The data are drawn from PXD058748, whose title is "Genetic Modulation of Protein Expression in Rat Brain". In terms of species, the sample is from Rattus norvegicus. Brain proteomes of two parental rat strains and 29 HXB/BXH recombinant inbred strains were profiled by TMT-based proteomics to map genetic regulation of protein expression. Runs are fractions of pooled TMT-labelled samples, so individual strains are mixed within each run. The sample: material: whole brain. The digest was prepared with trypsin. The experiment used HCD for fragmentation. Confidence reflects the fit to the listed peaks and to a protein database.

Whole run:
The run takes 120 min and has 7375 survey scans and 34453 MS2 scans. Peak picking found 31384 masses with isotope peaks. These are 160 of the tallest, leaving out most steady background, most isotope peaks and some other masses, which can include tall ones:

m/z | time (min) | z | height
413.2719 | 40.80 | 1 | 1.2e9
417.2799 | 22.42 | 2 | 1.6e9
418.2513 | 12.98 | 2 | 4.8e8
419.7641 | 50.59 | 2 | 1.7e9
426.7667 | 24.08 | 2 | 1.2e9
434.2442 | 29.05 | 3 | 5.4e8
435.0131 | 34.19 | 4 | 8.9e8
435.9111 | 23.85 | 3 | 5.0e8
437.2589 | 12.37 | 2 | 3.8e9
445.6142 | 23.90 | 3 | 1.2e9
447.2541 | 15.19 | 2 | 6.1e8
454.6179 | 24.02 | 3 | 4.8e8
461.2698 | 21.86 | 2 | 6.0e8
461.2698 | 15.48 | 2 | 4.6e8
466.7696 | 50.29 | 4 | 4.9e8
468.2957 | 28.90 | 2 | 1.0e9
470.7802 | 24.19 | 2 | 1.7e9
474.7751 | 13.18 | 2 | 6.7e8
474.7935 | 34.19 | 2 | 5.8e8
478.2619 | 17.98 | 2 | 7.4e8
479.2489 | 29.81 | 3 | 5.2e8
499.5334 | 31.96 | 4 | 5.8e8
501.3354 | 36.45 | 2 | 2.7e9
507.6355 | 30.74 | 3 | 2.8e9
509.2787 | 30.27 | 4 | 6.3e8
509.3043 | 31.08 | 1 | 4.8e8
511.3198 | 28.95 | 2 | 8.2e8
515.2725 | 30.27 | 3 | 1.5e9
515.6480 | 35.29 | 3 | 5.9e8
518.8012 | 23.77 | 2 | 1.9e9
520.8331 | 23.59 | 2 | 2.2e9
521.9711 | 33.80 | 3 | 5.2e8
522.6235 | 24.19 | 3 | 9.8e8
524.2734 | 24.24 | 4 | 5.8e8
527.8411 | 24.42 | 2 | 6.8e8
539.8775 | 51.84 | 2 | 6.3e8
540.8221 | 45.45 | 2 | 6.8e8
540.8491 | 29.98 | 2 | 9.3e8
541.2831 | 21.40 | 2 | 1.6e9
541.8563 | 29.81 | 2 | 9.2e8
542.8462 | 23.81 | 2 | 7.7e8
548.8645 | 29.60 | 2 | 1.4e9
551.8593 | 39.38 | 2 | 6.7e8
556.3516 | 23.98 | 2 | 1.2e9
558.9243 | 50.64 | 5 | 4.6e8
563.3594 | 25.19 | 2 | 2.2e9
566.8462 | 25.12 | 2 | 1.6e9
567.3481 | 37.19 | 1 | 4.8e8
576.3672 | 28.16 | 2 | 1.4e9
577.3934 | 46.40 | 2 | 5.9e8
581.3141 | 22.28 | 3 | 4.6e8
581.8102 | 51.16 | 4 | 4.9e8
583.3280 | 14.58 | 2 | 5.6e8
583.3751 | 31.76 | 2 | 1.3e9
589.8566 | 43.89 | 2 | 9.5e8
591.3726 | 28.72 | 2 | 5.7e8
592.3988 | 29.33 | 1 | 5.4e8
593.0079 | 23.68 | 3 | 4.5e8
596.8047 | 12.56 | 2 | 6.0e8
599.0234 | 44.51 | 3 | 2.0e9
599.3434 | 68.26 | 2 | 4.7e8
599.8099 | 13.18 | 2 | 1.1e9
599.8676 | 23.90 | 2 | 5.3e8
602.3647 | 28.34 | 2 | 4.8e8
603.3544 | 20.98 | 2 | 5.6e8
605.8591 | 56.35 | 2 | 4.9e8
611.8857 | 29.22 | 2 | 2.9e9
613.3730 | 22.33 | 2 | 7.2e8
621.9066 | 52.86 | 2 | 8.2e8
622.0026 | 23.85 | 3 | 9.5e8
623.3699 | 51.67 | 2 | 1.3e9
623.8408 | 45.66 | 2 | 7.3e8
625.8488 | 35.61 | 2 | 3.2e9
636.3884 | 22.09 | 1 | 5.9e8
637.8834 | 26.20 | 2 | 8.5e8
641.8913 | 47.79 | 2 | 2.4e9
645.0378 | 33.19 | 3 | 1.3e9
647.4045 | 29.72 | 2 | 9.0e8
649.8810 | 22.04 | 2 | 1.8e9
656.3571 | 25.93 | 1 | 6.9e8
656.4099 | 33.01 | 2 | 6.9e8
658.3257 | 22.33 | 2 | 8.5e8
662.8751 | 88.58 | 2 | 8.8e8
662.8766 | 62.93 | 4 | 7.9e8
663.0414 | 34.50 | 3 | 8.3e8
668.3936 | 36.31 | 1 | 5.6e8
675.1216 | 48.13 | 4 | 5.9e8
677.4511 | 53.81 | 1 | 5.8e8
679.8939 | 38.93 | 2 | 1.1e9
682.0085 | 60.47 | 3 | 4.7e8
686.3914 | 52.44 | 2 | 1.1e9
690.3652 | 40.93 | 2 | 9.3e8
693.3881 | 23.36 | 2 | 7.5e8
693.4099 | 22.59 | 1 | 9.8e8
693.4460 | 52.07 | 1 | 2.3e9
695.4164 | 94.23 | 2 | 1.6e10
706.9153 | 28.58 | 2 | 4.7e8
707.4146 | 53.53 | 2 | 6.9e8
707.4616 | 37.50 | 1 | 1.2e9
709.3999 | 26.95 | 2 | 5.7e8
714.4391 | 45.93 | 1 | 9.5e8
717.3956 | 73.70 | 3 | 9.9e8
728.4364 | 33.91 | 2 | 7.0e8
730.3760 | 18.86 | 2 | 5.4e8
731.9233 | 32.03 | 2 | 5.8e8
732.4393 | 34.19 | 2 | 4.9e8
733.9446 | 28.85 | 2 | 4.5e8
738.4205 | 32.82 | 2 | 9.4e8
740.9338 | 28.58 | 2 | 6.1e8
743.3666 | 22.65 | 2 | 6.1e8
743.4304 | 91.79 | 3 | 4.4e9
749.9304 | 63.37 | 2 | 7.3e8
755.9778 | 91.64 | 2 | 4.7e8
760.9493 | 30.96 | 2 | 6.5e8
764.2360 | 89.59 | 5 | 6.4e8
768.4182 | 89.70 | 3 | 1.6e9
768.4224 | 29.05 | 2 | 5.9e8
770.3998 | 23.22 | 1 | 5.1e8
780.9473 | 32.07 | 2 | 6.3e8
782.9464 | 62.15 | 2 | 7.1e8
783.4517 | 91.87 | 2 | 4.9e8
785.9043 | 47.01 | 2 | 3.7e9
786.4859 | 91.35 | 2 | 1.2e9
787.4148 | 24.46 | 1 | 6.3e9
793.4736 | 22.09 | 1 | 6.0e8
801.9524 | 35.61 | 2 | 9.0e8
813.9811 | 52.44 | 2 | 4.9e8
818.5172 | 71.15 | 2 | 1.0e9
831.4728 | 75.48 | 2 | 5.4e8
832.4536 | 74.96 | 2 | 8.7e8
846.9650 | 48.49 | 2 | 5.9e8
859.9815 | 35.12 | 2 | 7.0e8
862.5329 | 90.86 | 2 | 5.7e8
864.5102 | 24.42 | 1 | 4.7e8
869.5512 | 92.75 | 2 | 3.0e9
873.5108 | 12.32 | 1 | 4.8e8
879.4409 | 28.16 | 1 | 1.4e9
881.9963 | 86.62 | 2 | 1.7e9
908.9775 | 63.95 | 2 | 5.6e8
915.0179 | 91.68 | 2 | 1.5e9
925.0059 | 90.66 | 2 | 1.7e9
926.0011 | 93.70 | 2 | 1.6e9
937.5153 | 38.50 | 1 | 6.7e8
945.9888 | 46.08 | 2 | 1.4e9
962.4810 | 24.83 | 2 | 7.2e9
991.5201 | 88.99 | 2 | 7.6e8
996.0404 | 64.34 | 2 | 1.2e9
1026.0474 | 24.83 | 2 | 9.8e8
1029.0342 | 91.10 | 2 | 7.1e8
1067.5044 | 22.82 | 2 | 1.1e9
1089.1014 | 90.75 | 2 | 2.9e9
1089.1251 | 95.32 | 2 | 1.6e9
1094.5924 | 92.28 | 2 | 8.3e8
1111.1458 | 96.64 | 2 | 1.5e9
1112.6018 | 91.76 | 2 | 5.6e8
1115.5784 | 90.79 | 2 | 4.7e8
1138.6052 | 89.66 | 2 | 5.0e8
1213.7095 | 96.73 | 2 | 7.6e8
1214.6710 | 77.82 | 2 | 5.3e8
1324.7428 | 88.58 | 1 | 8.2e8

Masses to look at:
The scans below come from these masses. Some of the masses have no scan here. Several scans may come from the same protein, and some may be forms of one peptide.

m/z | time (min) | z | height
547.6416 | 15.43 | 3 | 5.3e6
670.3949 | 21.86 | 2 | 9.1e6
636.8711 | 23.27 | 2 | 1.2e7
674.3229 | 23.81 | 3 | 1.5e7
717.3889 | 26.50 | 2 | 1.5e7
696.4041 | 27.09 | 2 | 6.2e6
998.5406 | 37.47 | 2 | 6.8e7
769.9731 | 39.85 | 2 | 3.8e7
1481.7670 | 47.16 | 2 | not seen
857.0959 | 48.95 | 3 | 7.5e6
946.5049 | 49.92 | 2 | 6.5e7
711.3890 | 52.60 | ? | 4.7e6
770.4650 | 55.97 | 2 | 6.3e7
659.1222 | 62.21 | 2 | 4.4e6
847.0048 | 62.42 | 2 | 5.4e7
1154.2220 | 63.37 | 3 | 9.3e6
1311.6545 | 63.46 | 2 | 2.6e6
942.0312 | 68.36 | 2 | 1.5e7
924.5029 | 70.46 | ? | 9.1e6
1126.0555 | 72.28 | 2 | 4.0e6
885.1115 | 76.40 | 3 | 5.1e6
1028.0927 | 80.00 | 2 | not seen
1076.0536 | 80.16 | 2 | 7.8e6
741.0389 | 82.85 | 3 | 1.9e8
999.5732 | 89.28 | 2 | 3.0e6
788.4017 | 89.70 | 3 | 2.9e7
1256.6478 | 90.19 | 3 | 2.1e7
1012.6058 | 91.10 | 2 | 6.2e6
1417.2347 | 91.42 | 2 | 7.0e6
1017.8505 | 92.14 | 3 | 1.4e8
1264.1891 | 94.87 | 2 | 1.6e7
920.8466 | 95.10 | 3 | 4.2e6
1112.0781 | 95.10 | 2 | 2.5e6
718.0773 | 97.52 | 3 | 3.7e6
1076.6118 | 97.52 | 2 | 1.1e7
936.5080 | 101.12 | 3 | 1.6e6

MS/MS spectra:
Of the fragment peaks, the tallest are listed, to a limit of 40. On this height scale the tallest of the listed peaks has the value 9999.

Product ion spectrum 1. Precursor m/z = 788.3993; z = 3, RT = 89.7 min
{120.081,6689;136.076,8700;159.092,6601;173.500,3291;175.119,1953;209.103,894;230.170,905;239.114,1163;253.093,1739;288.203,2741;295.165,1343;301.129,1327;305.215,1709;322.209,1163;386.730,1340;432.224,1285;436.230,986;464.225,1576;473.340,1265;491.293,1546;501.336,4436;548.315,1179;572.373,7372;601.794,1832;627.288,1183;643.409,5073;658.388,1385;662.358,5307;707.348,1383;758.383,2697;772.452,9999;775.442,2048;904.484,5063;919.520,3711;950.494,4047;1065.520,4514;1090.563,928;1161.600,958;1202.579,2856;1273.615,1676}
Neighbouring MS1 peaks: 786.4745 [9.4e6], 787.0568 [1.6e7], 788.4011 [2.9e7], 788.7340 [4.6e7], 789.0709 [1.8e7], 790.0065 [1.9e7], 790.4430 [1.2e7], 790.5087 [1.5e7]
First choice: [TMTpro]-WGNIEWAHDYELQELR (99%)
From: ATP synthase mitochondrial F1 complex assembly factor 2 (Atpaf2, A0ABK0LH14)
Assignments:
Imm-Y 136.08
Imm-W 159.09
y1 175.12
internal AH 209.10
internal HD 253.09
y2 288.20
tag ion 305.22
b1 491.29
b2 548.32
y9^2 601.79
y5 658.39
b3 662.36
b9^2 707.35
b4 775.44
b5 904.48
y7 950.49
y8 1065.52
b6 1090.56
b7 1161.60
y9 1202.58
y10 1273.62

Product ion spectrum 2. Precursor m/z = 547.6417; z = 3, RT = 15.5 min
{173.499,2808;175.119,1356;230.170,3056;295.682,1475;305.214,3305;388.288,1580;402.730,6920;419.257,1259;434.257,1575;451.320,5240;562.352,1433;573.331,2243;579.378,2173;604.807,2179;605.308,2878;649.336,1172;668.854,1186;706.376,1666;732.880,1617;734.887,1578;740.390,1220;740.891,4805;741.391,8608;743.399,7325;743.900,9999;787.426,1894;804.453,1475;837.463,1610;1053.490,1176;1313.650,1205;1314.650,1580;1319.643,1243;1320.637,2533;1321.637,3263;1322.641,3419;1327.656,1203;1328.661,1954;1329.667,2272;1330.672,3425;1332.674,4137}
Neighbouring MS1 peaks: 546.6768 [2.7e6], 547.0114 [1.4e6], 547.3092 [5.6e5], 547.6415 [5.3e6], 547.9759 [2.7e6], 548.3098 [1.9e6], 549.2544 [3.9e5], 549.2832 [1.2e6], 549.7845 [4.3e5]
First choice: [TMTpro]-ERVDEEQK[TMTpro] (99%)
From: Secretogranin-2 (Scg2, P10362)
Assignments:
b2^2 295.68
tag ion 305.21
b4^2 402.73
b1 434.26
y1 451.32
y2-NH3 562.35
b2-NH3 573.33
y2 579.38
b4-NH3 787.43
b4 804.45
y4 837.46

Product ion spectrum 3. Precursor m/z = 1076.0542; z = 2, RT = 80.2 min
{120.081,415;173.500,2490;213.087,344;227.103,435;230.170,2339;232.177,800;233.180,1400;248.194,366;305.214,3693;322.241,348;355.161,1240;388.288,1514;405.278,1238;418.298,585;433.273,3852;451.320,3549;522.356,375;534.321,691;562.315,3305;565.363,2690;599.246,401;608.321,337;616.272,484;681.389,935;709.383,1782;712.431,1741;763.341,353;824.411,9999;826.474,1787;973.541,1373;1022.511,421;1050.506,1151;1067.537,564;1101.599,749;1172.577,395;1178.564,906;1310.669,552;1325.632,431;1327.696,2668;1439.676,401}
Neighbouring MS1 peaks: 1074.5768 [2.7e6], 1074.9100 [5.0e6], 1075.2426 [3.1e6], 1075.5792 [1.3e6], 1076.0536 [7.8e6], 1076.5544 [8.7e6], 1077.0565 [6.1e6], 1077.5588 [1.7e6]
First choice: [TMTpro]-QEFDPEQFNFNK[TMTpro] (99%)
From: GDP-D-glucose phosphorylase 1 (Gdpgp1, A0A8I5Y6P3)
Assignments:
Imm-F 120.08
internal DP 213.09
internal PE 227.10
tag ion 305.21
internal PEQ 355.16
a1 405.28
b1 433.27
y1 451.32
a2 534.32
b2 562.32
y2 565.36
internal PEQFN 616.27
a3 681.39
b3 709.38
y3 712.43
internal PEQFNF 763.34
b4 824.41
y4 826.47
y5 973.54
a6 1022.51
b6 1050.51
prec-NH3^2 1067.54
y6 1101.60
b7 1178.56
y8-NH3 1310.67
b8 1325.63
y8 1327.70
b9 1439.68

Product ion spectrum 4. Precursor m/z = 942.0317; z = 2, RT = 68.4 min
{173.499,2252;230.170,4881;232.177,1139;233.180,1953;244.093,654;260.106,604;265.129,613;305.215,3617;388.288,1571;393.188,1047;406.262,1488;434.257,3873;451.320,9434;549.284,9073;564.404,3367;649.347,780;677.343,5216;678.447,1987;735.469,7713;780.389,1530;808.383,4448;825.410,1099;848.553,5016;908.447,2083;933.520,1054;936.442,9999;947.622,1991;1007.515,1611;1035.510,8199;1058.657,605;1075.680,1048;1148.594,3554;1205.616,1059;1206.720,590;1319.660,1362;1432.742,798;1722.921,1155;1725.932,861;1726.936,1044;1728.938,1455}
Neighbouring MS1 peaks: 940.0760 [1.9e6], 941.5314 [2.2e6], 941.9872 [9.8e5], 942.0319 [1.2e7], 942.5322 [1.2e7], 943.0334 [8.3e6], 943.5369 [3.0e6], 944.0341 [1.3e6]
First choice: [TMTpro]-EDQMQVIGNLK[TMTpro] (99%)
From: Talin 2 (Tln2, D3ZA84)
Assignments:
internal DQ 244.09
internal QM 260.11
tag ion 305.22
a1 406.26
b1 434.26
y1 451.32
b2 549.28
y2 564.40
a3 649.35
b3 677.34
y3 678.45
y4 735.47
a4 780.39
b4 808.38
y5 848.55
a5 908.45
prec-NH3^2 933.52
b5 936.44
y6 947.62
a6 1007.52
b6 1035.51
y7-NH3 1058.66
y7 1075.68
b7 1148.59
b8 1205.62
y8 1206.72
b9 1319.66
b10 1432.74

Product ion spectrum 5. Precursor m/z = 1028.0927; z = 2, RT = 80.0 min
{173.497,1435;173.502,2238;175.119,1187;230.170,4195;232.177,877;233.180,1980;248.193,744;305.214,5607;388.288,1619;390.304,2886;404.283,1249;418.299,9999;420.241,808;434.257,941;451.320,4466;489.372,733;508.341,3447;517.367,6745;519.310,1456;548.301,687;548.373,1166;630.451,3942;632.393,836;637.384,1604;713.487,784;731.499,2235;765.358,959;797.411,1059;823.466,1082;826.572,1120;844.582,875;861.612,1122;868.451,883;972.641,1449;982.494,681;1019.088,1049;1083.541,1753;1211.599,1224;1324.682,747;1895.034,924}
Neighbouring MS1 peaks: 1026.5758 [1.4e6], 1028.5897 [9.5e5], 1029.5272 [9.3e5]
First choice: [TMTpro]-LVLTLQTNAC[Carbamidomethyl]EGK[TMTpro] (99%)
From: Neuroendocrine convertase 2 (Pcsk2, P28841)
Assignments:
tag ion 305.21
a1 390.30
b1 418.30
y1 451.32
a2 489.37
y2 508.34
b2 517.37
b3 630.45
y3 637.38
b4-H2O 713.49
b4 731.50
y4 797.41
b5-H2O 826.57
b5 844.58
y5 868.45
b6 972.64
y6 982.49
prec-H2O^2 1019.09
y7 1083.54
y8 1211.60
y9 1324.68

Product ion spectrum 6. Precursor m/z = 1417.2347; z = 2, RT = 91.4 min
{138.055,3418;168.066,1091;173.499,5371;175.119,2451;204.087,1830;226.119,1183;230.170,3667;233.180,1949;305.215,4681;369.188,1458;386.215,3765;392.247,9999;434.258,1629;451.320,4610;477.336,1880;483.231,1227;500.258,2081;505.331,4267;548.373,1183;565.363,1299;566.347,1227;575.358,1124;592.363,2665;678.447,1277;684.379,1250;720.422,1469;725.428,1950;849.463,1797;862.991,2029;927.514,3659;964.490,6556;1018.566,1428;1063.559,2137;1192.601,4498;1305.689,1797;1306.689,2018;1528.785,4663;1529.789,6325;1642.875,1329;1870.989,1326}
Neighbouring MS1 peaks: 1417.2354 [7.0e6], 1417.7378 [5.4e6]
First choice: [TMTpro]-SISQEDVELPSASFGGLQALNPNR (99%)
From: Family with sequence similarity 163, member B (Fam163b, D3Z988)
Assignments:
y1 175.12
tag ion 305.22
y3-NH3 369.19
y3 386.22
b1 392.25
a2 477.34
y4-NH3 483.23
y4 500.26
b2 505.33
b3 592.36
y6 684.38
b4 720.42
b5 849.46
b6 964.49
b7 1063.56
b8 1192.60
b9 1305.69
b9 iso1 1306.69
y15 1528.79
y15 iso1 1529.79

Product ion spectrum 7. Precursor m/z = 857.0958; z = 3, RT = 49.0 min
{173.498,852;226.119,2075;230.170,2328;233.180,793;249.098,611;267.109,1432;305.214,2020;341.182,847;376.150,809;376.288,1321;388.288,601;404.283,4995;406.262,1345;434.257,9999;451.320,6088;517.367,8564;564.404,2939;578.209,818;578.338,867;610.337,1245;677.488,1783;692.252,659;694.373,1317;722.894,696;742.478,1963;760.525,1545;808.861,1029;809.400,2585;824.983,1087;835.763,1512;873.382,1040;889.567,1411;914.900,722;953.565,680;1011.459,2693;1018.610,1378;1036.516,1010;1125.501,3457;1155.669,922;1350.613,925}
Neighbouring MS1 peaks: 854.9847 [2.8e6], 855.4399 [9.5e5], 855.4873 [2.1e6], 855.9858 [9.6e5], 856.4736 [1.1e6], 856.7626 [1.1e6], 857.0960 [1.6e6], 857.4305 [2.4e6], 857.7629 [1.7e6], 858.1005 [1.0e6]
First choice: [TMTpro]-EPYDSDNPQHEEM[Oxidation]LLK[TMTpro] (99%)
From: ELMO domain containing 1 (Elmod1, A0A8I6GJG9)
Assignments:
internal PQ 226.12
internal HE-H2O 249.10
internal HE 267.11
tag ion 305.21
internal PYD 376.15
a1 406.26
b1 434.26
y1 451.32
y2 564.40
internal PYDSD 578.21
y7-CH4SO^2 578.34
y7^2 610.34
y3 677.49
internal PYDSDN 692.25
b3 694.37
y9^2 722.89
y4-CH4SO 760.53
b11^2 808.86
b4 809.40
prec-CH4SO^3 835.76
b12^2 873.38
y5-CH4SO 889.57
y5 953.57
b6 1011.46
y6-CH4SO 1018.61
b7 1125.50
y7-CH4SO 1155.67
b9 1350.61

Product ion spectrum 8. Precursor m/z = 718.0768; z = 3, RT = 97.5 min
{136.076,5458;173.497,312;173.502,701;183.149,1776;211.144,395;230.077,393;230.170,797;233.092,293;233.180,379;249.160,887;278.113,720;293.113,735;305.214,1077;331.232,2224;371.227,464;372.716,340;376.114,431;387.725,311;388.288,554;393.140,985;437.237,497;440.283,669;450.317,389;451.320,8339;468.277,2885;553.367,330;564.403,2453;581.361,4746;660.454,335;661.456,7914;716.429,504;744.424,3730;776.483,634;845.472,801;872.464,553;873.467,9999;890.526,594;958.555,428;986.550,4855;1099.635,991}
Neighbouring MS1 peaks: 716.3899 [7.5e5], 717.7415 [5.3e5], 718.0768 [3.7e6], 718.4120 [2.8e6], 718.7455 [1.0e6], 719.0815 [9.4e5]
First choice: [TMTpro]-YLYELLYNDPIK[TMTpro] (99%)
From: Gamma-aminobutyric acid type B receptor subunit 1 (Gabbr1, Q9Z0U4)
Assignments:
Imm-Y 136.08
internal PI-CO 183.15
internal PI 211.14
internal ND 230.08
internal YN 278.11
internal YE 293.11
tag ion 305.21
y3^2 331.23
internal YND 393.14
a1 440.28
y1 451.32
b1 468.28
a2 553.37
y2 564.40
b2 581.36
y3 661.46
a3 716.43
b3 744.42
y4 776.48
a4 845.47
b4 873.47
y5 890.53
a5 958.56
b5 986.55
b6 1099.64

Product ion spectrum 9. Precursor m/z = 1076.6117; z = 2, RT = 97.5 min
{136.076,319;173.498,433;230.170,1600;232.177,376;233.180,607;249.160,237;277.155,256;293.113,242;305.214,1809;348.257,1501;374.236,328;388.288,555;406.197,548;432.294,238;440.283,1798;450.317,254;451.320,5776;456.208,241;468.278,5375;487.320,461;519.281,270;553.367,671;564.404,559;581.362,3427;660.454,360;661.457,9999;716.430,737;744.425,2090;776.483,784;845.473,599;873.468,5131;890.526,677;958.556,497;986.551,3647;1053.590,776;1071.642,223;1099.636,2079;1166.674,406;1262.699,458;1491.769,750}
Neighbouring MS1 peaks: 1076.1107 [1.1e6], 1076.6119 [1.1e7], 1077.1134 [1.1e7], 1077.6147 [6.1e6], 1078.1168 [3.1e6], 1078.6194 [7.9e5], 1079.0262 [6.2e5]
Same neutral mass as scan 8, at another charge and at about the same time. Recurring here: that scan's b4, b5, b6, y1, y2, y3, y4 and y5.
First choice: [TMTpro]-YLYELLYNDPIK[TMTpro] (99%)
From: Gamma-aminobutyric acid type B receptor subunit 1 (Gabbr1, Q9Z0U4)
Assignments:
Imm-Y 136.08
internal LY-CO 249.16
internal LY 277.16
internal YE 293.11
tag ion 305.21
internal LYE 406.20
a1 440.28
y1 451.32
b1 468.28
internal LYEL 519.28
a2 553.37
y2 564.40
b2 581.36
y3 661.46
a3 716.43
b3 744.43
y4 776.48
a4 845.47
b4 873.47
y5 890.53
a5 958.56
b5 986.55
y6 1053.59
a6 1071.64
b6 1099.64
y7 1166.67
b7 1262.70
b9 1491.77

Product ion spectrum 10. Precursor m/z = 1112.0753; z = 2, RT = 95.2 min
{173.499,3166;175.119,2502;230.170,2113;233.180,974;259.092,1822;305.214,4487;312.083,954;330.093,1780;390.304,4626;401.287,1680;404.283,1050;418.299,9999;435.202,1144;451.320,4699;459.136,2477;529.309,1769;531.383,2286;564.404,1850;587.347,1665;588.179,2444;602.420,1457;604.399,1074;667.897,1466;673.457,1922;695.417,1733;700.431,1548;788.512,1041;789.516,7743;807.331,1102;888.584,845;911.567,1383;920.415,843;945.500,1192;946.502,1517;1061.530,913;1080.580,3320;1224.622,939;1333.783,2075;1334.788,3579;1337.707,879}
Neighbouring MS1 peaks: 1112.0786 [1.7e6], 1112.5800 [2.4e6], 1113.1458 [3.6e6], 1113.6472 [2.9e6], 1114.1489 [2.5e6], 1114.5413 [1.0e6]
First choice: [TMTpro]-LLAALM[Oxidation]DDDVGSGEDLLR (90%)
From: Talin 2 (Tln2, D3ZA84)
Assignments:
y1 175.12
tag ion 305.21
a1 390.30
y3 401.29
b1 418.30
b2 531.38
b3 602.42
b4 673.46
y9 945.50

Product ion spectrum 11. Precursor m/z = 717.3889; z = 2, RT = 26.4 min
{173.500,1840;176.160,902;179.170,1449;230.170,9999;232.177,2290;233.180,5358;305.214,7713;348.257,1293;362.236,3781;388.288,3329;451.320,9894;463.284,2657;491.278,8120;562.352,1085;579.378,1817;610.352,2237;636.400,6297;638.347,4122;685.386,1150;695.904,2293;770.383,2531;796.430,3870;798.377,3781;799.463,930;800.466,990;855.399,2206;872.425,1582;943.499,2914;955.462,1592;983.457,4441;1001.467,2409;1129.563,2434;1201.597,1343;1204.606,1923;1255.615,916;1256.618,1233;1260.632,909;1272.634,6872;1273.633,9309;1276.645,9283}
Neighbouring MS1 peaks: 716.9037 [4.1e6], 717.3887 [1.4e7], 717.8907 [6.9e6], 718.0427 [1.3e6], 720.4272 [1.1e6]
First choice: [TMTpro]-GEFC[Carbamidomethyl]GQK[TMTpro] (99%)
From: Choline transporter-like protein (Slc44a2, A0A8I6G961)
Assignments:
tag ion 305.21
b1 362.24
y1 451.32
a2 463.28
b2 491.28
y2-NH3 562.35
y2 579.38
a3 610.35
y3 636.40
b3 638.35
a4 770.38
y4 796.43
b4 798.38
b5 855.40
y5 943.50
a6 955.46
b6 983.46

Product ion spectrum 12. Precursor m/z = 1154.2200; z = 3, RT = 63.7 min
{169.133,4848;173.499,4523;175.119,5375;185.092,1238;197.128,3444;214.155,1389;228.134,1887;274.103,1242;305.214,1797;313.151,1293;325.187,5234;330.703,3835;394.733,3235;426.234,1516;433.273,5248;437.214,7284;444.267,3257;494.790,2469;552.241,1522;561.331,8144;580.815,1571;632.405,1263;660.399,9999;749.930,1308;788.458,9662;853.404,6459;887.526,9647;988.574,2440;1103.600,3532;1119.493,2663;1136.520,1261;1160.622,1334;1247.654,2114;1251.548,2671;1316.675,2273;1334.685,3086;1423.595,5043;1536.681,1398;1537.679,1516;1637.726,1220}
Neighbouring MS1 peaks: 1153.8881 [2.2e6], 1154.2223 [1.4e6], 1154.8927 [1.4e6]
First choice: [TMTpro]-QQVQVTDGSSPVQTTIGDDM[Oxidation]AESTLDFDR (99%)
From: Protein piccolo (Pclo, Q9JKS6)
Assignments:
internal PV-CO 169.13
y1 175.12
internal SP 185.09
internal PV 197.13
internal QV 228.13
internal TDG 274.10
tag ion 305.21
internal PVQ 325.19
internal PVQT 426.23
b1 433.27
y3 437.21
y4 552.24
b2 561.33
a3 632.41
b3 660.40
b4 788.46
y7 853.40
b5 887.53
b6 988.57
b7 1103.60
y10-CH4SO 1136.52
b8 1160.62
b9 1247.65
y11-CH4SO 1251.55
b10-H2O 1316.68
b10 1334.69
y13-CH4SO 1423.60
y14-CH4SO 1536.68
y14-CH4SO iso1 1537.68
y15-CH4SO 1637.73

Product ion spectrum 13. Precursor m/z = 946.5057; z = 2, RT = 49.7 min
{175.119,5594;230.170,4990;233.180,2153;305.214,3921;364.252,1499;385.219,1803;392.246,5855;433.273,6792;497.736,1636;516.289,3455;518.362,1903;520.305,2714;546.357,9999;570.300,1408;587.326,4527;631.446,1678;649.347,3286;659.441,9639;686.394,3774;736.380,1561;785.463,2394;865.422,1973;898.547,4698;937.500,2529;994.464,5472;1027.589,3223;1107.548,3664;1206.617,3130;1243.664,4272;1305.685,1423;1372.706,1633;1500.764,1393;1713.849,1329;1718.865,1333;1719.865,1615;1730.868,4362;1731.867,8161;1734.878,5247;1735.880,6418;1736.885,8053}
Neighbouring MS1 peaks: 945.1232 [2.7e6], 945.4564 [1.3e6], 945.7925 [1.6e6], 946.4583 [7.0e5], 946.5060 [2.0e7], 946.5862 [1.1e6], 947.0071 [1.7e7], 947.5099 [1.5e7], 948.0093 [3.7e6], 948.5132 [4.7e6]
First choice: [TMTpro]-SQESEELVVAGGGGLR (99%)
From: Protein piccolo (Pclo, Q9JKS6)
Assignments:
y1 175.12
tag ion 305.21
a1 364.25
y4-NH3 385.22
b1 392.25
y6 516.29
b2 520.31
y7-NH3 570.30
y7 587.33
b3 649.35
y8 686.39
b4 736.38
y9 785.46
b5 865.42
y10 898.55
prec-H2O^2 937.50
b6 994.46
y11 1027.59
b7 1107.55
b8 1206.62
y13 1243.66
b9 1305.69
y14 1372.71
y15 1500.76

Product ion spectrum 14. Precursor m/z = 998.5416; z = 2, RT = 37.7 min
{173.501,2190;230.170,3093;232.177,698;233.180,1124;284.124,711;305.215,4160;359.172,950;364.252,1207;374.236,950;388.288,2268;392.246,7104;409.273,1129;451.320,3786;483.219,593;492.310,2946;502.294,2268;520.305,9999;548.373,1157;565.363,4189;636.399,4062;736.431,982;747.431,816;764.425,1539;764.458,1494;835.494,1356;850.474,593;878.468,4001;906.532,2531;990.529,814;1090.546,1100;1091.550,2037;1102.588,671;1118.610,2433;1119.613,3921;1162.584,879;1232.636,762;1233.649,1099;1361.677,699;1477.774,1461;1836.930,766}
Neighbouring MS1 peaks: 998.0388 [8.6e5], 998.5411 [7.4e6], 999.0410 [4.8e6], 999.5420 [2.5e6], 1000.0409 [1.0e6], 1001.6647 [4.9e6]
First choice: [TMTpro]-SQPFNPDAAQANK[TMTpro] (99%)
From: Rap guanine nucleotide exchange factor 4 (Rapgef4, D3KR63)
Assignments:
internal PDA 284.12
tag ion 305.22
internal PFN 359.17
a1 364.25
b1 392.25
y1 451.32
internal PDAAQ 483.22
a2 492.31
b2-H2O 502.29
b2 520.31
y2 565.36
y3 636.40
a4 736.43
y4-NH3 747.43
b4 764.43
y4 764.46
y5 835.49
a5 850.47
b5 878.47
y6 906.53
b7 1090.55
y8 1118.61

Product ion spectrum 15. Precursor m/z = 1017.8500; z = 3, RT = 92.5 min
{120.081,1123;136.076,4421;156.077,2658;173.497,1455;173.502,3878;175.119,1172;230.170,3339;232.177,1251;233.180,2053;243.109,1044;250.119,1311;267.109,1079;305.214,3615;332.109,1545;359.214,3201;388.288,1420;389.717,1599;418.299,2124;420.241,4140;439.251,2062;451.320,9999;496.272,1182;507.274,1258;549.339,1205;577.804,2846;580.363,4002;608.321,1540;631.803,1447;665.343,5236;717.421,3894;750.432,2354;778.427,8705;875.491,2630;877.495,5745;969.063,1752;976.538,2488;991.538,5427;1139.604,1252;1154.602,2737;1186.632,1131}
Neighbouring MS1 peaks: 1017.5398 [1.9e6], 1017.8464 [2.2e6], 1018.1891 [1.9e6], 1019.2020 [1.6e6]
First choice: [TMTpro]-DSTGLVNYLTDDLNSYTGTHEK[TMTpro] (99%)
From: Ankyrin 2 (Ank2, A0A0G2KAS9)
Assignments:
Imm-Y 136.08
internal HE 267.11
tag ion 305.21
internal TDD 332.11
y3^2 359.21
b1 420.24
y1 451.32
b2 507.27
y2 580.36
b3 608.32
b4 665.34
y3 717.42
a5 750.43
b5 778.43
y5 875.49
b6 877.50
y6 976.54
b7 991.54
y7 1139.60
b8 1154.60

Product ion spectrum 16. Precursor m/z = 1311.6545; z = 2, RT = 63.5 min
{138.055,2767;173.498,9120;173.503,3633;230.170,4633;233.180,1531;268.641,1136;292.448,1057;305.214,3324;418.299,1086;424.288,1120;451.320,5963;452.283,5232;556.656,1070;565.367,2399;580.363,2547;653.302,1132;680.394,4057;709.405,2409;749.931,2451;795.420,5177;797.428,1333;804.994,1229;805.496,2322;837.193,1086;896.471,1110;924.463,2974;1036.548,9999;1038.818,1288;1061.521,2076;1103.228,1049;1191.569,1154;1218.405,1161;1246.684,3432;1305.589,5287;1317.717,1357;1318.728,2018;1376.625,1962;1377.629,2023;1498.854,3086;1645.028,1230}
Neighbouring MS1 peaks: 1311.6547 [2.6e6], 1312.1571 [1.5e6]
First choice: [TMTpro]-FLDDEHEDAPLPTEEEK[TMTpro] (99%)
From: Rap guanine nucleotide exchange factor 4 (Rapgef4, D3KR63)
Assignments:
tag ion 305.21
a1 424.29
y1 451.32
b1 452.28
b2 565.37
y2 580.36
b8^2 653.30
b3 680.39
y3 709.41
b4 795.42
a5 896.47
b5 924.46
y6 1036.55
b6 1061.52
y8 1246.68
b8 1305.59
y9 1317.72
y9 iso1 1318.73
b9 1376.63
b9 iso1 1377.63

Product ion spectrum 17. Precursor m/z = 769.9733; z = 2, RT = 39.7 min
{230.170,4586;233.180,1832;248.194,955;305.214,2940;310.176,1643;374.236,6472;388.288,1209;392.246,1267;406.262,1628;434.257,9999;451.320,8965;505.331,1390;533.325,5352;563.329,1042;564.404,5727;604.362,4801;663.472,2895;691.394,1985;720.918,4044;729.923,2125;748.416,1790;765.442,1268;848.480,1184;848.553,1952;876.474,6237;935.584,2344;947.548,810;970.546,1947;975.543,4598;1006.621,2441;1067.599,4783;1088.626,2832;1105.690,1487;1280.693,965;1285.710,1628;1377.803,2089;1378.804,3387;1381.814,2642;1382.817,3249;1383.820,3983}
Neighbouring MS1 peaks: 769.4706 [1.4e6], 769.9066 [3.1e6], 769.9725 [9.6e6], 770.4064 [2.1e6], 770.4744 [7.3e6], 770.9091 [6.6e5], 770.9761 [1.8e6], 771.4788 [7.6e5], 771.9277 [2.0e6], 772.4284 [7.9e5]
First choice: [TMTpro]-EVASGQVLK[TMTpro] (99%)
From: RCG46046 (Astn1, A6ID38)
Assignments:
tag ion 305.21
a1 406.26
b1 434.26
y1 451.32
a2 505.33
b2 533.33
y2 564.40
b3 604.36
y3 663.47
b4 691.39
b5 748.42
a6 848.48
y5 848.55
b6 876.47
y6 935.58
a7 947.55
b7 975.54
y7 1006.62
b8 1088.63
y8 1105.69

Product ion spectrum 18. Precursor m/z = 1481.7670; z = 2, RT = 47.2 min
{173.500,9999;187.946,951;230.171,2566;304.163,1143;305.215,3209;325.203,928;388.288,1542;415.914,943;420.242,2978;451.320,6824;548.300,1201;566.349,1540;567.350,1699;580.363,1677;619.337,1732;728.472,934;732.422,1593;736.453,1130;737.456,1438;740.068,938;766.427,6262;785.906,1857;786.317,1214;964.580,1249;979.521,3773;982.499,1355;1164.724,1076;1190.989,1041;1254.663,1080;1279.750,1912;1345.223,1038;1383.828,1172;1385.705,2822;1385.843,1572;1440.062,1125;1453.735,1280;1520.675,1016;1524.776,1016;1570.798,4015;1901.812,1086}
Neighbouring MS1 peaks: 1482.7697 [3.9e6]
First choice: [TMTpro]-DQALK[TMTpro]DDDAETGLTDGEEK[TMTpro] (99%)
From: Synaptotagmin-1 (Syt1, P21707)
Assignments:
tag ion 305.22
b1 420.24
y1 451.32
b2 548.30
y2 580.36
b3 619.34
b4 732.42
y4 766.43
y6 982.50
b5 1164.72
b6 1279.75
y11 1453.74

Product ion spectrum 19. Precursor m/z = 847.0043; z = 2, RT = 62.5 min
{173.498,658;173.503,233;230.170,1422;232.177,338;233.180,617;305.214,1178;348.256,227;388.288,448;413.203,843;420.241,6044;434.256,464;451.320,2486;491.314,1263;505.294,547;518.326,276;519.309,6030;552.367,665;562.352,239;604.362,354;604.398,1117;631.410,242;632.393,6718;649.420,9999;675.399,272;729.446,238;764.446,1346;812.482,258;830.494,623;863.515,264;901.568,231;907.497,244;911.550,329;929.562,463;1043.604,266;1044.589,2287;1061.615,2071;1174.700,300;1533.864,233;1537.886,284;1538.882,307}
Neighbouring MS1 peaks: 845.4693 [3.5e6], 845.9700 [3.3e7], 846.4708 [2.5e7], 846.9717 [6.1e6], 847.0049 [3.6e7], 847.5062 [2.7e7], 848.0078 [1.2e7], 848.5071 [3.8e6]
First choice: [TMTpro]-DVLPTVDPTK[TMTpro] (99%)
From: Family with sequence similarity 177, member A1 (Fam177a1, A0ABK0LN17)
Assignments:
tag ion 305.21
internal PTVD 413.20
b1 420.24
y1 451.32
a2 491.31
b2 519.31
y2 552.37
a3 604.40
y3-H2O 631.41
b3 632.39
y3 649.42
b4 729.45
y4 764.45
b5-H2O 812.48
b5 830.49
y5 863.52
a6 901.57
b6-H2O 911.55
b6 929.56
y7-H2O 1043.60
b7 1044.59
y7 1061.62
y8 1174.70

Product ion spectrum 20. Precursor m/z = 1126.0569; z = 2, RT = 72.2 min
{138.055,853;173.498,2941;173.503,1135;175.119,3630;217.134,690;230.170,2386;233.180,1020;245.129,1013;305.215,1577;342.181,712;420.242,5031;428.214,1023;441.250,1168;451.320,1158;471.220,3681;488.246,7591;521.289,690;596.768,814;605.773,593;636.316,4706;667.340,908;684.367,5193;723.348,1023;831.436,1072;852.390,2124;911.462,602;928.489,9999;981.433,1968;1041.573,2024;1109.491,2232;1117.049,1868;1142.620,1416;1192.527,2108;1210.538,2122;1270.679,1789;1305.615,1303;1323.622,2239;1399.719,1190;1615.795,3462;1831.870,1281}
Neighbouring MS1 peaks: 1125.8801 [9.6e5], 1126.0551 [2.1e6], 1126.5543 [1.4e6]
First choice: [TMTpro]-DTDSEEQTLPFPVPSER (99%)
From: E3 ubiquitin-protein ligase TRIM9 (Trim9, A0A8I6AAA7)
Assignments:
y1 175.12
internal PF-CO 217.13
internal PF 245.13
tag ion 305.22
internal PFP 342.18
b1 420.24
internal PFPV 441.25
y4-NH3 471.22
y4 488.25
b2 521.29
b3 636.32
y6-NH3 667.34
y6 684.37
b4 723.35
y7 831.44
b5 852.39
y8-NH3 911.46
y8 928.49
b6 981.43
y9 1041.57
b7 1109.49
prec-H2O^2 1117.05
y10 1142.62
b8-H2O 1192.53
b8 1210.54
y11 1270.68
b9-H2O 1305.62
b9 1323.62
y12 1399.72
y14 1615.80
y16 1831.87

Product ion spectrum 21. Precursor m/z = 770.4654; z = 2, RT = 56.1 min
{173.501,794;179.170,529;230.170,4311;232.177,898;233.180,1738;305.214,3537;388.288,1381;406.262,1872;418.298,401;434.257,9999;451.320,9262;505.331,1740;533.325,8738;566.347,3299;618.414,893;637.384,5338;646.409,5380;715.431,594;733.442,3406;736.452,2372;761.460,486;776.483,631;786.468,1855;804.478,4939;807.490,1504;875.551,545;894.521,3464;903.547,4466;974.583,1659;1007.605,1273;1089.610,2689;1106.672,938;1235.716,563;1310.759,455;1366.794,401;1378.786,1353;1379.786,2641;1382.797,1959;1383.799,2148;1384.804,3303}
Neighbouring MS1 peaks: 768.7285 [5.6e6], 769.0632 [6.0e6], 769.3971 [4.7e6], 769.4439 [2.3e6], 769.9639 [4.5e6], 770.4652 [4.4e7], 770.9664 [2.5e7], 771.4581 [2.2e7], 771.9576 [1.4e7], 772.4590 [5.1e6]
First choice: [TMTpro]-EVISAVADK[TMTpro] (99%)
From: Rap guanine nucleotide exchange factor 4 (Rapgef4, D3KR63)
Assignments:
tag ion 305.21
a1 406.26
b1 434.26
y1 451.32
a2 505.33
b2 533.33
y2 566.35
a3 618.41
y3 637.38
b3 646.41
b4-H2O 715.43
b4 733.44
y4 736.45
prec-H2O^2 761.46
a5 776.48
b5-H2O 786.47
b5 804.48
y5 807.49
a6 875.55
y6 894.52
b6 903.55
b7 974.58
y7 1007.61
b8 1089.61
y8 1106.67

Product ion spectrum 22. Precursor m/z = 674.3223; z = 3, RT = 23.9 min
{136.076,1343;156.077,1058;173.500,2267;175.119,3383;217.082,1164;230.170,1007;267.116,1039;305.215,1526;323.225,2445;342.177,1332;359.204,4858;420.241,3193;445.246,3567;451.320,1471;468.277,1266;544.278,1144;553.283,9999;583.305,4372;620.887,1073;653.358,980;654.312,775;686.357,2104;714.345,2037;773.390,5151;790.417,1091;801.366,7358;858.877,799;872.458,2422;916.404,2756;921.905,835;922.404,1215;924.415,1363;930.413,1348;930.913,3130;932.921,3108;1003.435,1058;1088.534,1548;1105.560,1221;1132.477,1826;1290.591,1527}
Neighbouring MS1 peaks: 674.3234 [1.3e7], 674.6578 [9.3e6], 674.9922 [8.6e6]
First choice: [TMTpro]-DYMSDSEVSSTRPSR (99%)
From: Protein piccolo (Pclo, Q9JKS6)
Assignments:
Imm-Y 136.08
y1 175.12
internal SE 217.08
tag ion 305.22
y3-NH3 342.18
y3 359.20
b1 420.24
y8^2 445.25
y10-H2O^2 544.28
y10^2 553.28
b2 583.31
y12^2 654.31
b3 714.35
y7-NH3 773.39
y7 790.42
y8-NH3 872.46
b5 916.40
b6 1003.44
y10-NH3 1088.53
y10 1105.56
b7 1132.48
y12-NH3 1290.59

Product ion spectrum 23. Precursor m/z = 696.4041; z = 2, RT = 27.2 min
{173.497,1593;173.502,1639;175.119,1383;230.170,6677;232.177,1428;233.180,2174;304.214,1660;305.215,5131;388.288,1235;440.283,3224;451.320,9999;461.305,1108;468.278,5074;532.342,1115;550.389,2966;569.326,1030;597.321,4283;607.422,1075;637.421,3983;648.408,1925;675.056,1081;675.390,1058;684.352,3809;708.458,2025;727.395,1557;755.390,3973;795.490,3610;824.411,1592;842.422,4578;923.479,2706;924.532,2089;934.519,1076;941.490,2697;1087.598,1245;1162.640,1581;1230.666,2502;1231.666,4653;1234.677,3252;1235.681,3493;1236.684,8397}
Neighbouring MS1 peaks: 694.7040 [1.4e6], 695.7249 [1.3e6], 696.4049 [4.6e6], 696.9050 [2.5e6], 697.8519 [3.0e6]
First choice: [TMTpro]-YESASVK[TMTpro] (99%)
From: Membrane-associated phosphatidylinositol transfer protein 3 (Pitpnm3, M0RDK4)
Assignments:
tag ion 305.22
a1 440.28
y1 451.32
b1 468.28
y2 550.39
a2 569.33
b2 597.32
y3 637.42
b3 684.35
y4 708.46
a4 727.40
b4 755.39
y5 795.49
b5-H2O 824.41
b5 842.42
b6-H2O 923.48
y6 924.53
b6 941.49

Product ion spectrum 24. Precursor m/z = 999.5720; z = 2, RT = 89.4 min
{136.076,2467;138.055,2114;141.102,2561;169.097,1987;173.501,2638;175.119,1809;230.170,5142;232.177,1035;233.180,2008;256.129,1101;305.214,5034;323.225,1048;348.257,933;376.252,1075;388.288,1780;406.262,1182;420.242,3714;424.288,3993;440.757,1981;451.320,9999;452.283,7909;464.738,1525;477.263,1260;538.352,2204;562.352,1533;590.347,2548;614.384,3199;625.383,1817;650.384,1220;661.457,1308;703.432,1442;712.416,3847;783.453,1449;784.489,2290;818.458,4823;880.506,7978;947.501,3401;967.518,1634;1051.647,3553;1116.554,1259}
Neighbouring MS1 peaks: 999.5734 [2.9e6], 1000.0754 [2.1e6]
First choice: [TMTpro]-DGLLDEPGLGIYK[TMTpro] (99%)
From: Rhomboid-related protein 1 (Rhbdl1, G3V8M7)
Assignments:
Imm-Y 136.08
tag ion 305.21
b1 420.24
y1 451.32
b2 477.26
a3 562.35
b3 590.35
y2 614.38
b4 703.43
y4 784.49
b5 818.46
b6 947.50
y7 1051.65

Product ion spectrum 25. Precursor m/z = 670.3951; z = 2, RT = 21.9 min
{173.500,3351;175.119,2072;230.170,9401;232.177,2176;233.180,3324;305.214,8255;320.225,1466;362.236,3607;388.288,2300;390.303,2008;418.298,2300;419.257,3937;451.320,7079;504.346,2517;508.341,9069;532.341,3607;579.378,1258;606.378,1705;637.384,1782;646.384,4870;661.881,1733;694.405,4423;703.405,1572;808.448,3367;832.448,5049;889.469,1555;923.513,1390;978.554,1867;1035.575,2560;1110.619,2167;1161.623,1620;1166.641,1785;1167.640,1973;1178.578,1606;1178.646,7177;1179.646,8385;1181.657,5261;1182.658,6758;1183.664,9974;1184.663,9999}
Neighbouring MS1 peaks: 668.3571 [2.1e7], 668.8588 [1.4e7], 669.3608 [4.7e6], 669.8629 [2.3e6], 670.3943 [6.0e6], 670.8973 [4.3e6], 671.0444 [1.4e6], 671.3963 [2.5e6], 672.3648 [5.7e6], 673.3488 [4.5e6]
First choice: [TMTpro]-GGLNGEGK[TMTpro] (99%)
From: Ras and Rab interactor 1 (Rin1, M0R999)
Assignments:
tag ion 305.21
b1 362.24
b2 419.26
y1 451.32
a3 504.35
y2 508.34
b3 532.34
y3 637.38
b4 646.38
prec-NH3^2 661.88
y4 694.41
b5 703.41
y5 808.45
b6 832.45
b7 889.47
y7 978.55

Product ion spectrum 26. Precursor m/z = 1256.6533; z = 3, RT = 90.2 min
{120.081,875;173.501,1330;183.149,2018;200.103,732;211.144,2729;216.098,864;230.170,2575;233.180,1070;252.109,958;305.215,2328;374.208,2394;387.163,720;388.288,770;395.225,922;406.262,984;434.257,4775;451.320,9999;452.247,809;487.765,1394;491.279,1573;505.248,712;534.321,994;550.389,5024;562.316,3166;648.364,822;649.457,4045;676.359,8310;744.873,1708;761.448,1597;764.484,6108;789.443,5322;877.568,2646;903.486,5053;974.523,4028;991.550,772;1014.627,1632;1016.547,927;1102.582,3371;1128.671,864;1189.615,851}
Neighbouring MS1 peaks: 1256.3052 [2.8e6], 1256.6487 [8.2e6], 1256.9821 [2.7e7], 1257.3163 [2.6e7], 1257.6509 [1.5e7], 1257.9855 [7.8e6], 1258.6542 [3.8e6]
First choice: [TMTpro]-EGANINAQSQNGFTPLYMAAQENHIDVVK[TMTpro] (99%)
From: Ankyrin 2 (Ank2, A0A0G2KAS9)
Assignments:
Imm-F 120.08
internal PL-CO 183.15
internal AQ 200.10
internal PL 211.14
internal QS 216.10
internal NH 252.11
tag ion 305.22
internal PLY 374.21
internal SQNG 387.16
a1 406.26
b1 434.26
y1 451.32
b2 491.28
internal PLYM 505.25
a3 534.32
y2 550.39
b3 562.32
a4 648.36
y3 649.46
b4 676.36
a5 761.45
y4 764.48
b5 789.44
y5 877.57
b6 903.49
b7 974.52
y6 1014.63
y15^2 1016.55
b8 1102.58
y7 1128.67
b9 1189.62

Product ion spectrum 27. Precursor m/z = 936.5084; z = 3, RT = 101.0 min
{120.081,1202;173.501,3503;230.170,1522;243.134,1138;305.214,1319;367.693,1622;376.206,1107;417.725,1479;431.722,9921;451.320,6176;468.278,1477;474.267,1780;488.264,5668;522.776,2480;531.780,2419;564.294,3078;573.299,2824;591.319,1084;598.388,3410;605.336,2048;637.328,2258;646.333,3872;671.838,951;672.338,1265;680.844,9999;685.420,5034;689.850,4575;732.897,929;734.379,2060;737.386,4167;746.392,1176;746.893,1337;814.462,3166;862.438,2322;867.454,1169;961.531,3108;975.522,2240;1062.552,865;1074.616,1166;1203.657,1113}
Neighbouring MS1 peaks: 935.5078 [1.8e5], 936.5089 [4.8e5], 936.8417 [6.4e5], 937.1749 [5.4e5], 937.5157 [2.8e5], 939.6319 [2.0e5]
First choice: [TMTpro]-YHEQLSTQSLIELFESFK[TMTpro] (99%)
From: Clathrin heavy chain 1 (Cltc, P11442)
Assignments:
Imm-F 120.08
internal IE 243.13
tag ion 305.21
b3^2 367.69
b4^2 431.72
y1 451.32
b1 468.28
b5^2 488.26
b6-H2O^2 522.78
b6^2 531.78
b7-H2O^2 573.30
y2 598.39
b2 605.34
b8-H2O^2 637.33
b8^2 646.33
b9-H2O^2 680.84
y3 685.42
b9^2 689.85
b3 734.38
b10-H2O^2 737.39
b10^2 746.39
b10^2 iso1 746.89
y4 814.46
b4 862.44
b12^2 867.45
y5 961.53
b5 975.52
b6 1062.55
y6 1074.62
y7 1203.66

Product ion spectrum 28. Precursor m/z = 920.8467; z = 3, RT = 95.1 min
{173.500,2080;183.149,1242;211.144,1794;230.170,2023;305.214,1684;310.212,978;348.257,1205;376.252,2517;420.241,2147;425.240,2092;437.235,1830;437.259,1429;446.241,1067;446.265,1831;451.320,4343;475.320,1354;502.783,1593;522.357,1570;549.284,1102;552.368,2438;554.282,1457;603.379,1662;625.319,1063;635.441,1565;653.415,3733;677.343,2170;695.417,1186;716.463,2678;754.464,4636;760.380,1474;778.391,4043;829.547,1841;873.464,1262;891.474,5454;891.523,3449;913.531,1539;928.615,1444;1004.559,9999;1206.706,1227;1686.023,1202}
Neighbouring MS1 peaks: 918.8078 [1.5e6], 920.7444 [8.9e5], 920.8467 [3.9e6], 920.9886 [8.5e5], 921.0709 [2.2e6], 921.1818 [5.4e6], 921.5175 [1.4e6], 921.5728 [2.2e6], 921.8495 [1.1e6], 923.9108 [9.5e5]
First choice: [TMTpro]-DEQTILPLVDEALQHTTTK[TMTpro] (99%)
From: Laminin subunit alpha 2 (Lama2, A0A8I5ZPP7)
Assignments:
internal LP-CO 183.15
internal LP 211.14
tag ion 305.21
internal PLV 310.21
b1 420.24
internal PLVD 425.24
y5-H2O^2 437.26
y5^2 446.27
y1 451.32
b2 549.28
y2 552.37
internal PLVDE 554.28
internal PLVDEA 625.32
y3 653.42
b3 677.34
y4 754.46
b4-H2O 760.38
b4 778.39
b5-H2O 873.46
b5 891.47
y5 891.52
b6 1004.56

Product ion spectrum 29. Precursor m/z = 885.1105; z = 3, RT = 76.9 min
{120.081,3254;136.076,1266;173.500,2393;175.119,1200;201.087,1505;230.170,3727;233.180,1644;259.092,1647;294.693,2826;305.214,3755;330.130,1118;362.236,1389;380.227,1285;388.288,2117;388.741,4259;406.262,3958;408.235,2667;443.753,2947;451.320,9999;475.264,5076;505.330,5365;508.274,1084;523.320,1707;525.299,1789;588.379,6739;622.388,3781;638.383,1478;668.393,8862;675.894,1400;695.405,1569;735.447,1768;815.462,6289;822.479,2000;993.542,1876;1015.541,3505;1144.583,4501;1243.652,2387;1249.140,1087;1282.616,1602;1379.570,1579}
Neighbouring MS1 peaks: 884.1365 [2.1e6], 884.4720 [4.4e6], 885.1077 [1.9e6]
First choice: [TMTpro]-TVYFAEEVQC[Carbamidomethyl]EGNSFHK[TMTpro] (99%)
From: Cysteine and glycine-rich protein 1 (Csrp1, P47875)
Assignments:
Imm-F 120.08
Imm-Y 136.08
internal AE 201.09
internal EE 259.09
y2^2 294.69
tag ion 305.21
internal AEE 330.13
b1 406.26
y1 451.32
b2 505.33
y2 588.38
b3 668.39
y3 735.45
b4 815.46
y4 822.48
y6 993.54
b6 1015.54
b7 1144.58
b8 1243.65
y8 1282.62

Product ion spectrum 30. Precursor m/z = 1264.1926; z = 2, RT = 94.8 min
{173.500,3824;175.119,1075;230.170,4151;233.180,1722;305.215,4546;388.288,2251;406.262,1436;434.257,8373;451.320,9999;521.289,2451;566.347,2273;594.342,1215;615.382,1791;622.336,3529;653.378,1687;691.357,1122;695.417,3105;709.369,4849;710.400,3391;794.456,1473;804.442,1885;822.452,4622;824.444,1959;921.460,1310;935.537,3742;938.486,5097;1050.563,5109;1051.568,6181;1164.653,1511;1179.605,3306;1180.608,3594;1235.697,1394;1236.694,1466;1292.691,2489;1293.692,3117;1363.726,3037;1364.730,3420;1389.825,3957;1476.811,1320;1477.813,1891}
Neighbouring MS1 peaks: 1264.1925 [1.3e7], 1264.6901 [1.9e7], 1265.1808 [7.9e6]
First choice: [TMTpro]-ESTSLLDELALINNGSDK[TMTpro] (99%)
From: SEC14 domain and spectrin repeat-containing protein 1 (Sestd1, B5DFL9)
Assignments:
tag ion 305.22
a1 406.26
b1 434.26
y1 451.32
b2 521.29
y2 566.35
a3 594.34
b3 622.34
y3 653.38
b4-H2O 691.36
b4 709.37
y4 710.40
a5 794.46
b5-H2O 804.44
b5 822.45
y5 824.44
y6-NH3 921.46
b6 935.54
y6 938.49
b7 1050.56
y7 1051.57
y8 1164.65
b8 1179.61
b8 iso1 1180.61
y9 1235.70
y9 iso1 1236.69
b9 1292.69
b9 iso1 1293.69
b10 1363.73
b10 iso1 1364.73
b11 1476.81
y11 1477.81

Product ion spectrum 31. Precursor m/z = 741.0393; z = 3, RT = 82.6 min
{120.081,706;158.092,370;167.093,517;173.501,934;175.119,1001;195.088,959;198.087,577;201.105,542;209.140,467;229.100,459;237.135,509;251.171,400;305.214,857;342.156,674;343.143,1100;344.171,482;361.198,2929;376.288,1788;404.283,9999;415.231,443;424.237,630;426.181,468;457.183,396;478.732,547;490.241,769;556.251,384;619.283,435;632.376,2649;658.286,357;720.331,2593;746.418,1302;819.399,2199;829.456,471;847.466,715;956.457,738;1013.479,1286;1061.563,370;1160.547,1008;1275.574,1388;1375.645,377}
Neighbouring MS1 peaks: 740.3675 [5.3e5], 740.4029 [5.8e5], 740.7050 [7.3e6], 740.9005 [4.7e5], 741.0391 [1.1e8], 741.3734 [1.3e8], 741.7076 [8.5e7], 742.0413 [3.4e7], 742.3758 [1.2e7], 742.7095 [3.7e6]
First choice: [TMTpro]-VPMNTVDFGHVTEEWR (99%)
From: Synaptotagmin-1 (Syt1, P21707)
Assignments:
Imm-F 120.08
y1-NH3 158.09
internal GH-CO 167.09
y1 175.12
internal GH 195.09
internal PM-CO 201.11
internal HV-CO 209.14
internal PM 229.10
internal HV 237.14
tag ion 305.21
internal FGH 342.16
internal PMN 343.14
y2-NH3 344.17
y2 361.20
a1 376.29
b1 404.28
internal DFGH 457.18
y7^2 478.73
y3 490.24
y4 619.28
b3 632.38
internal PMNTVD 658.29
y5 720.33
b4 746.42
y6 819.40
b5-H2O 829.46
b5 847.47
y7 956.46
y8 1013.48
b7 1061.56
y9 1160.55
y10 1275.57

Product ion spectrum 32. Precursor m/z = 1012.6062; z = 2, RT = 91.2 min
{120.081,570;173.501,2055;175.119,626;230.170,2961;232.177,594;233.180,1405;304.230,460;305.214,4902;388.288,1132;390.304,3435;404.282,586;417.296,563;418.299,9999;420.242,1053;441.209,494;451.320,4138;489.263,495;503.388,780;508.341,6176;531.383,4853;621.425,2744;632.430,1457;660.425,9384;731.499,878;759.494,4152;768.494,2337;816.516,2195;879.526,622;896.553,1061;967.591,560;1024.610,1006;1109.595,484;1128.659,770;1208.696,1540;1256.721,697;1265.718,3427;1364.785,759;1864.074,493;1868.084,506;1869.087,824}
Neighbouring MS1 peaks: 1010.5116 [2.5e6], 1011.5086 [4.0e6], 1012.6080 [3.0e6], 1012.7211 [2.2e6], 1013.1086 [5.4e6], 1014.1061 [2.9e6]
First choice: [TMTpro]-LIEVGPSGAQFLGK[TMTpro] (99%)
From: Ankyrin 2 (Ank2, A0A0G2KAS9)
Assignments:
Imm-F 120.08
tag ion 305.21
a1 390.30
b1 418.30
internal PSGAQ 441.21
y1 451.32
a2 503.39
y2 508.34
b2 531.38
y3 621.43
a3 632.43
b3 660.43
a4 731.50
b4 759.49
y4 768.49
b5 816.52
y5-NH3 879.53
y5 896.55
y6 967.59
y7 1024.61
b9 1128.66
y9 1208.70
b10 1256.72
y10 1265.72
y11 1364.79

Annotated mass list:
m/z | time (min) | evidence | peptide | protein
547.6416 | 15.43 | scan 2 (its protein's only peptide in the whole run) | [TMTpro]-ERVDEEQK[TMTpro] | Scg2 (rests on one peptide)
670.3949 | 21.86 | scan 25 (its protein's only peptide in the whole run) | [TMTpro]-GGLNGEGK[TMTpro] | Rin1 (rests on one peptide)
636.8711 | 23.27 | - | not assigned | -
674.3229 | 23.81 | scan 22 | [TMTpro]-DYMSDSEVSSTRPSR | Pclo
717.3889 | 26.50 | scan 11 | [TMTpro]-GEFC[Carbamidomethyl]GQK[TMTpro] | Slc44a2
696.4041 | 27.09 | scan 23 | [TMTpro]-YESASVK[TMTpro] | Pitpnm3
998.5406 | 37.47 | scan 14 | [TMTpro]-SQPFNPDAAQANK[TMTpro] | Rapgef4
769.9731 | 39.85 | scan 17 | [TMTpro]-EVASGQVLK[TMTpro] | Astn1
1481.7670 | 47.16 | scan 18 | [TMTpro]-DQALK[TMTpro]DDDAETGLTDGEEK[TMTpro] | Syt1
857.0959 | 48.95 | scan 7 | [TMTpro]-EPYDSDNPQHEEM[Oxidation]LLK[TMTpro] | Elmod1
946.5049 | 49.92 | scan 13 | [TMTpro]-SQESEELVVAGGGGLR | Pclo
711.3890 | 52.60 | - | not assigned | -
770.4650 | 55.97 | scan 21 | [TMTpro]-EVISAVADK[TMTpro] | Rapgef4
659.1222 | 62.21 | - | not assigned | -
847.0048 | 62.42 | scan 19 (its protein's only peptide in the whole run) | [TMTpro]-DVLPTVDPTK[TMTpro] | Fam177a1 (rests on one peptide)
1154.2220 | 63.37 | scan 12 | [TMTpro]-QQVQVTDGSSPVQTTIGDDM[Oxidation]AESTLDFDR | Pclo
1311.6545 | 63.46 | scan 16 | [TMTpro]-FLDDEHEDAPLPTEEEK[TMTpro] | Rapgef4
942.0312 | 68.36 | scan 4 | [TMTpro]-EDQMQVIGNLK[TMTpro] | Tln2
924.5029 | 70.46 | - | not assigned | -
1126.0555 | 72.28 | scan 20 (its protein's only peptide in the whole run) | [TMTpro]-DTDSEEQTLPFPVPSER | Trim9 (rests on one peptide)
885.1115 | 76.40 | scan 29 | [TMTpro]-TVYFAEEVQC[Carbamidomethyl]EGNSFHK[TMTpro] | Csrp1
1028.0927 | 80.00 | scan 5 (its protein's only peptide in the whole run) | [TMTpro]-LVLTLQTNAC[Carbamidomethyl]EGK[TMTpro] | Pcsk2 (rests on one peptide)
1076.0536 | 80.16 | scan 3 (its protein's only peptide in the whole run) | [TMTpro]-QEFDPEQFNFNK[TMTpro] | Gdpgp1 (rests on one peptide)
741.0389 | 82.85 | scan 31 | [TMTpro]-VPMNTVDFGHVTEEWR | Syt1
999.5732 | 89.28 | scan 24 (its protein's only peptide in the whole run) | [TMTpro]-DGLLDEPGLGIYK[TMTpro] | Rhbdl1 (rests on one peptide)
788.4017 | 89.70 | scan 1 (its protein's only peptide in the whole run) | [TMTpro]-WGNIEWAHDYELQELR | Atpaf2 (rests on one peptide)
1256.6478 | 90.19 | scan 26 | [TMTpro]-EGANINAQSQNGFTPLYMAAQENHIDVVK[TMTpro] | Ank2
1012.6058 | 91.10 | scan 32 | [TMTpro]-LIEVGPSGAQFLGK[TMTpro] | Ank2
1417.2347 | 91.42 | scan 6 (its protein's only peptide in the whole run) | [TMTpro]-SISQEDVELPSASFGGLQALNPNR | Fam163b (rests on one peptide)
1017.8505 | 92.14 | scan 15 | [TMTpro]-DSTGLVNYLTDDLNSYTGTHEK[TMTpro] | Ank2
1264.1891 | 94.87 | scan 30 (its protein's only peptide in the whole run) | [TMTpro]-ESTSLLDELALINNGSDK[TMTpro] | Sestd1 (rests on one peptide)
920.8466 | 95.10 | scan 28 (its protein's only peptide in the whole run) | [TMTpro]-DEQTILPLVDEALQHTTTK[TMTpro] | Lama2 (rests on one peptide)
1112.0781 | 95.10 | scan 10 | [TMTpro]-LLAALM[Oxidation]DDDVGSGEDLLR | Tln2
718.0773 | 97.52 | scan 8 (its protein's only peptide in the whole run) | [TMTpro]-YLYELLYNDPIK[TMTpro] | Gabbr1 (rests on one peptide)
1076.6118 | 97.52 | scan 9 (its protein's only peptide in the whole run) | [TMTpro]-YLYELLYNDPIK[TMTpro] | Gabbr1 (rests on one peptide)
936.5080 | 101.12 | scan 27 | [TMTpro]-YHEQLSTQSLIELFESFK[TMTpro] | Cltc

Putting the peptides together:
- Scans 4 and 10: 2 peptides of Talin 2 (Tln2, D3ZA84). These scans cover residues 598-615 and 1300-1310 of its 2559 residues.
- Scans 12, 13 and 22: 3 peptides of Protein piccolo (Pclo, Q9JKS6). These scans cover residues 1597-1612, 2019-2047 and 3778-3792 of its 5085 residues.
- Scans 14, 16 and 21: 3 peptides of Rap guanine nucleotide exchange factor 4 (Rapgef4, D3KR63). These scans cover residues 289-305, 694-702 and 966-978 of its 1011 residues.
- Scans 15, 26 and 32: 3 peptides of Ankyrin 2 (Ank2, A0A0G2KAS9). These scans cover residues 134-162, 1045-1058 and 1646-1667 of its 4013 residues.
- Scans 18 and 31: 2 peptides of Synaptotagmin-1 (Syt1, P21707). These scans cover residues 115-133 and 245-260 of its 421 residues.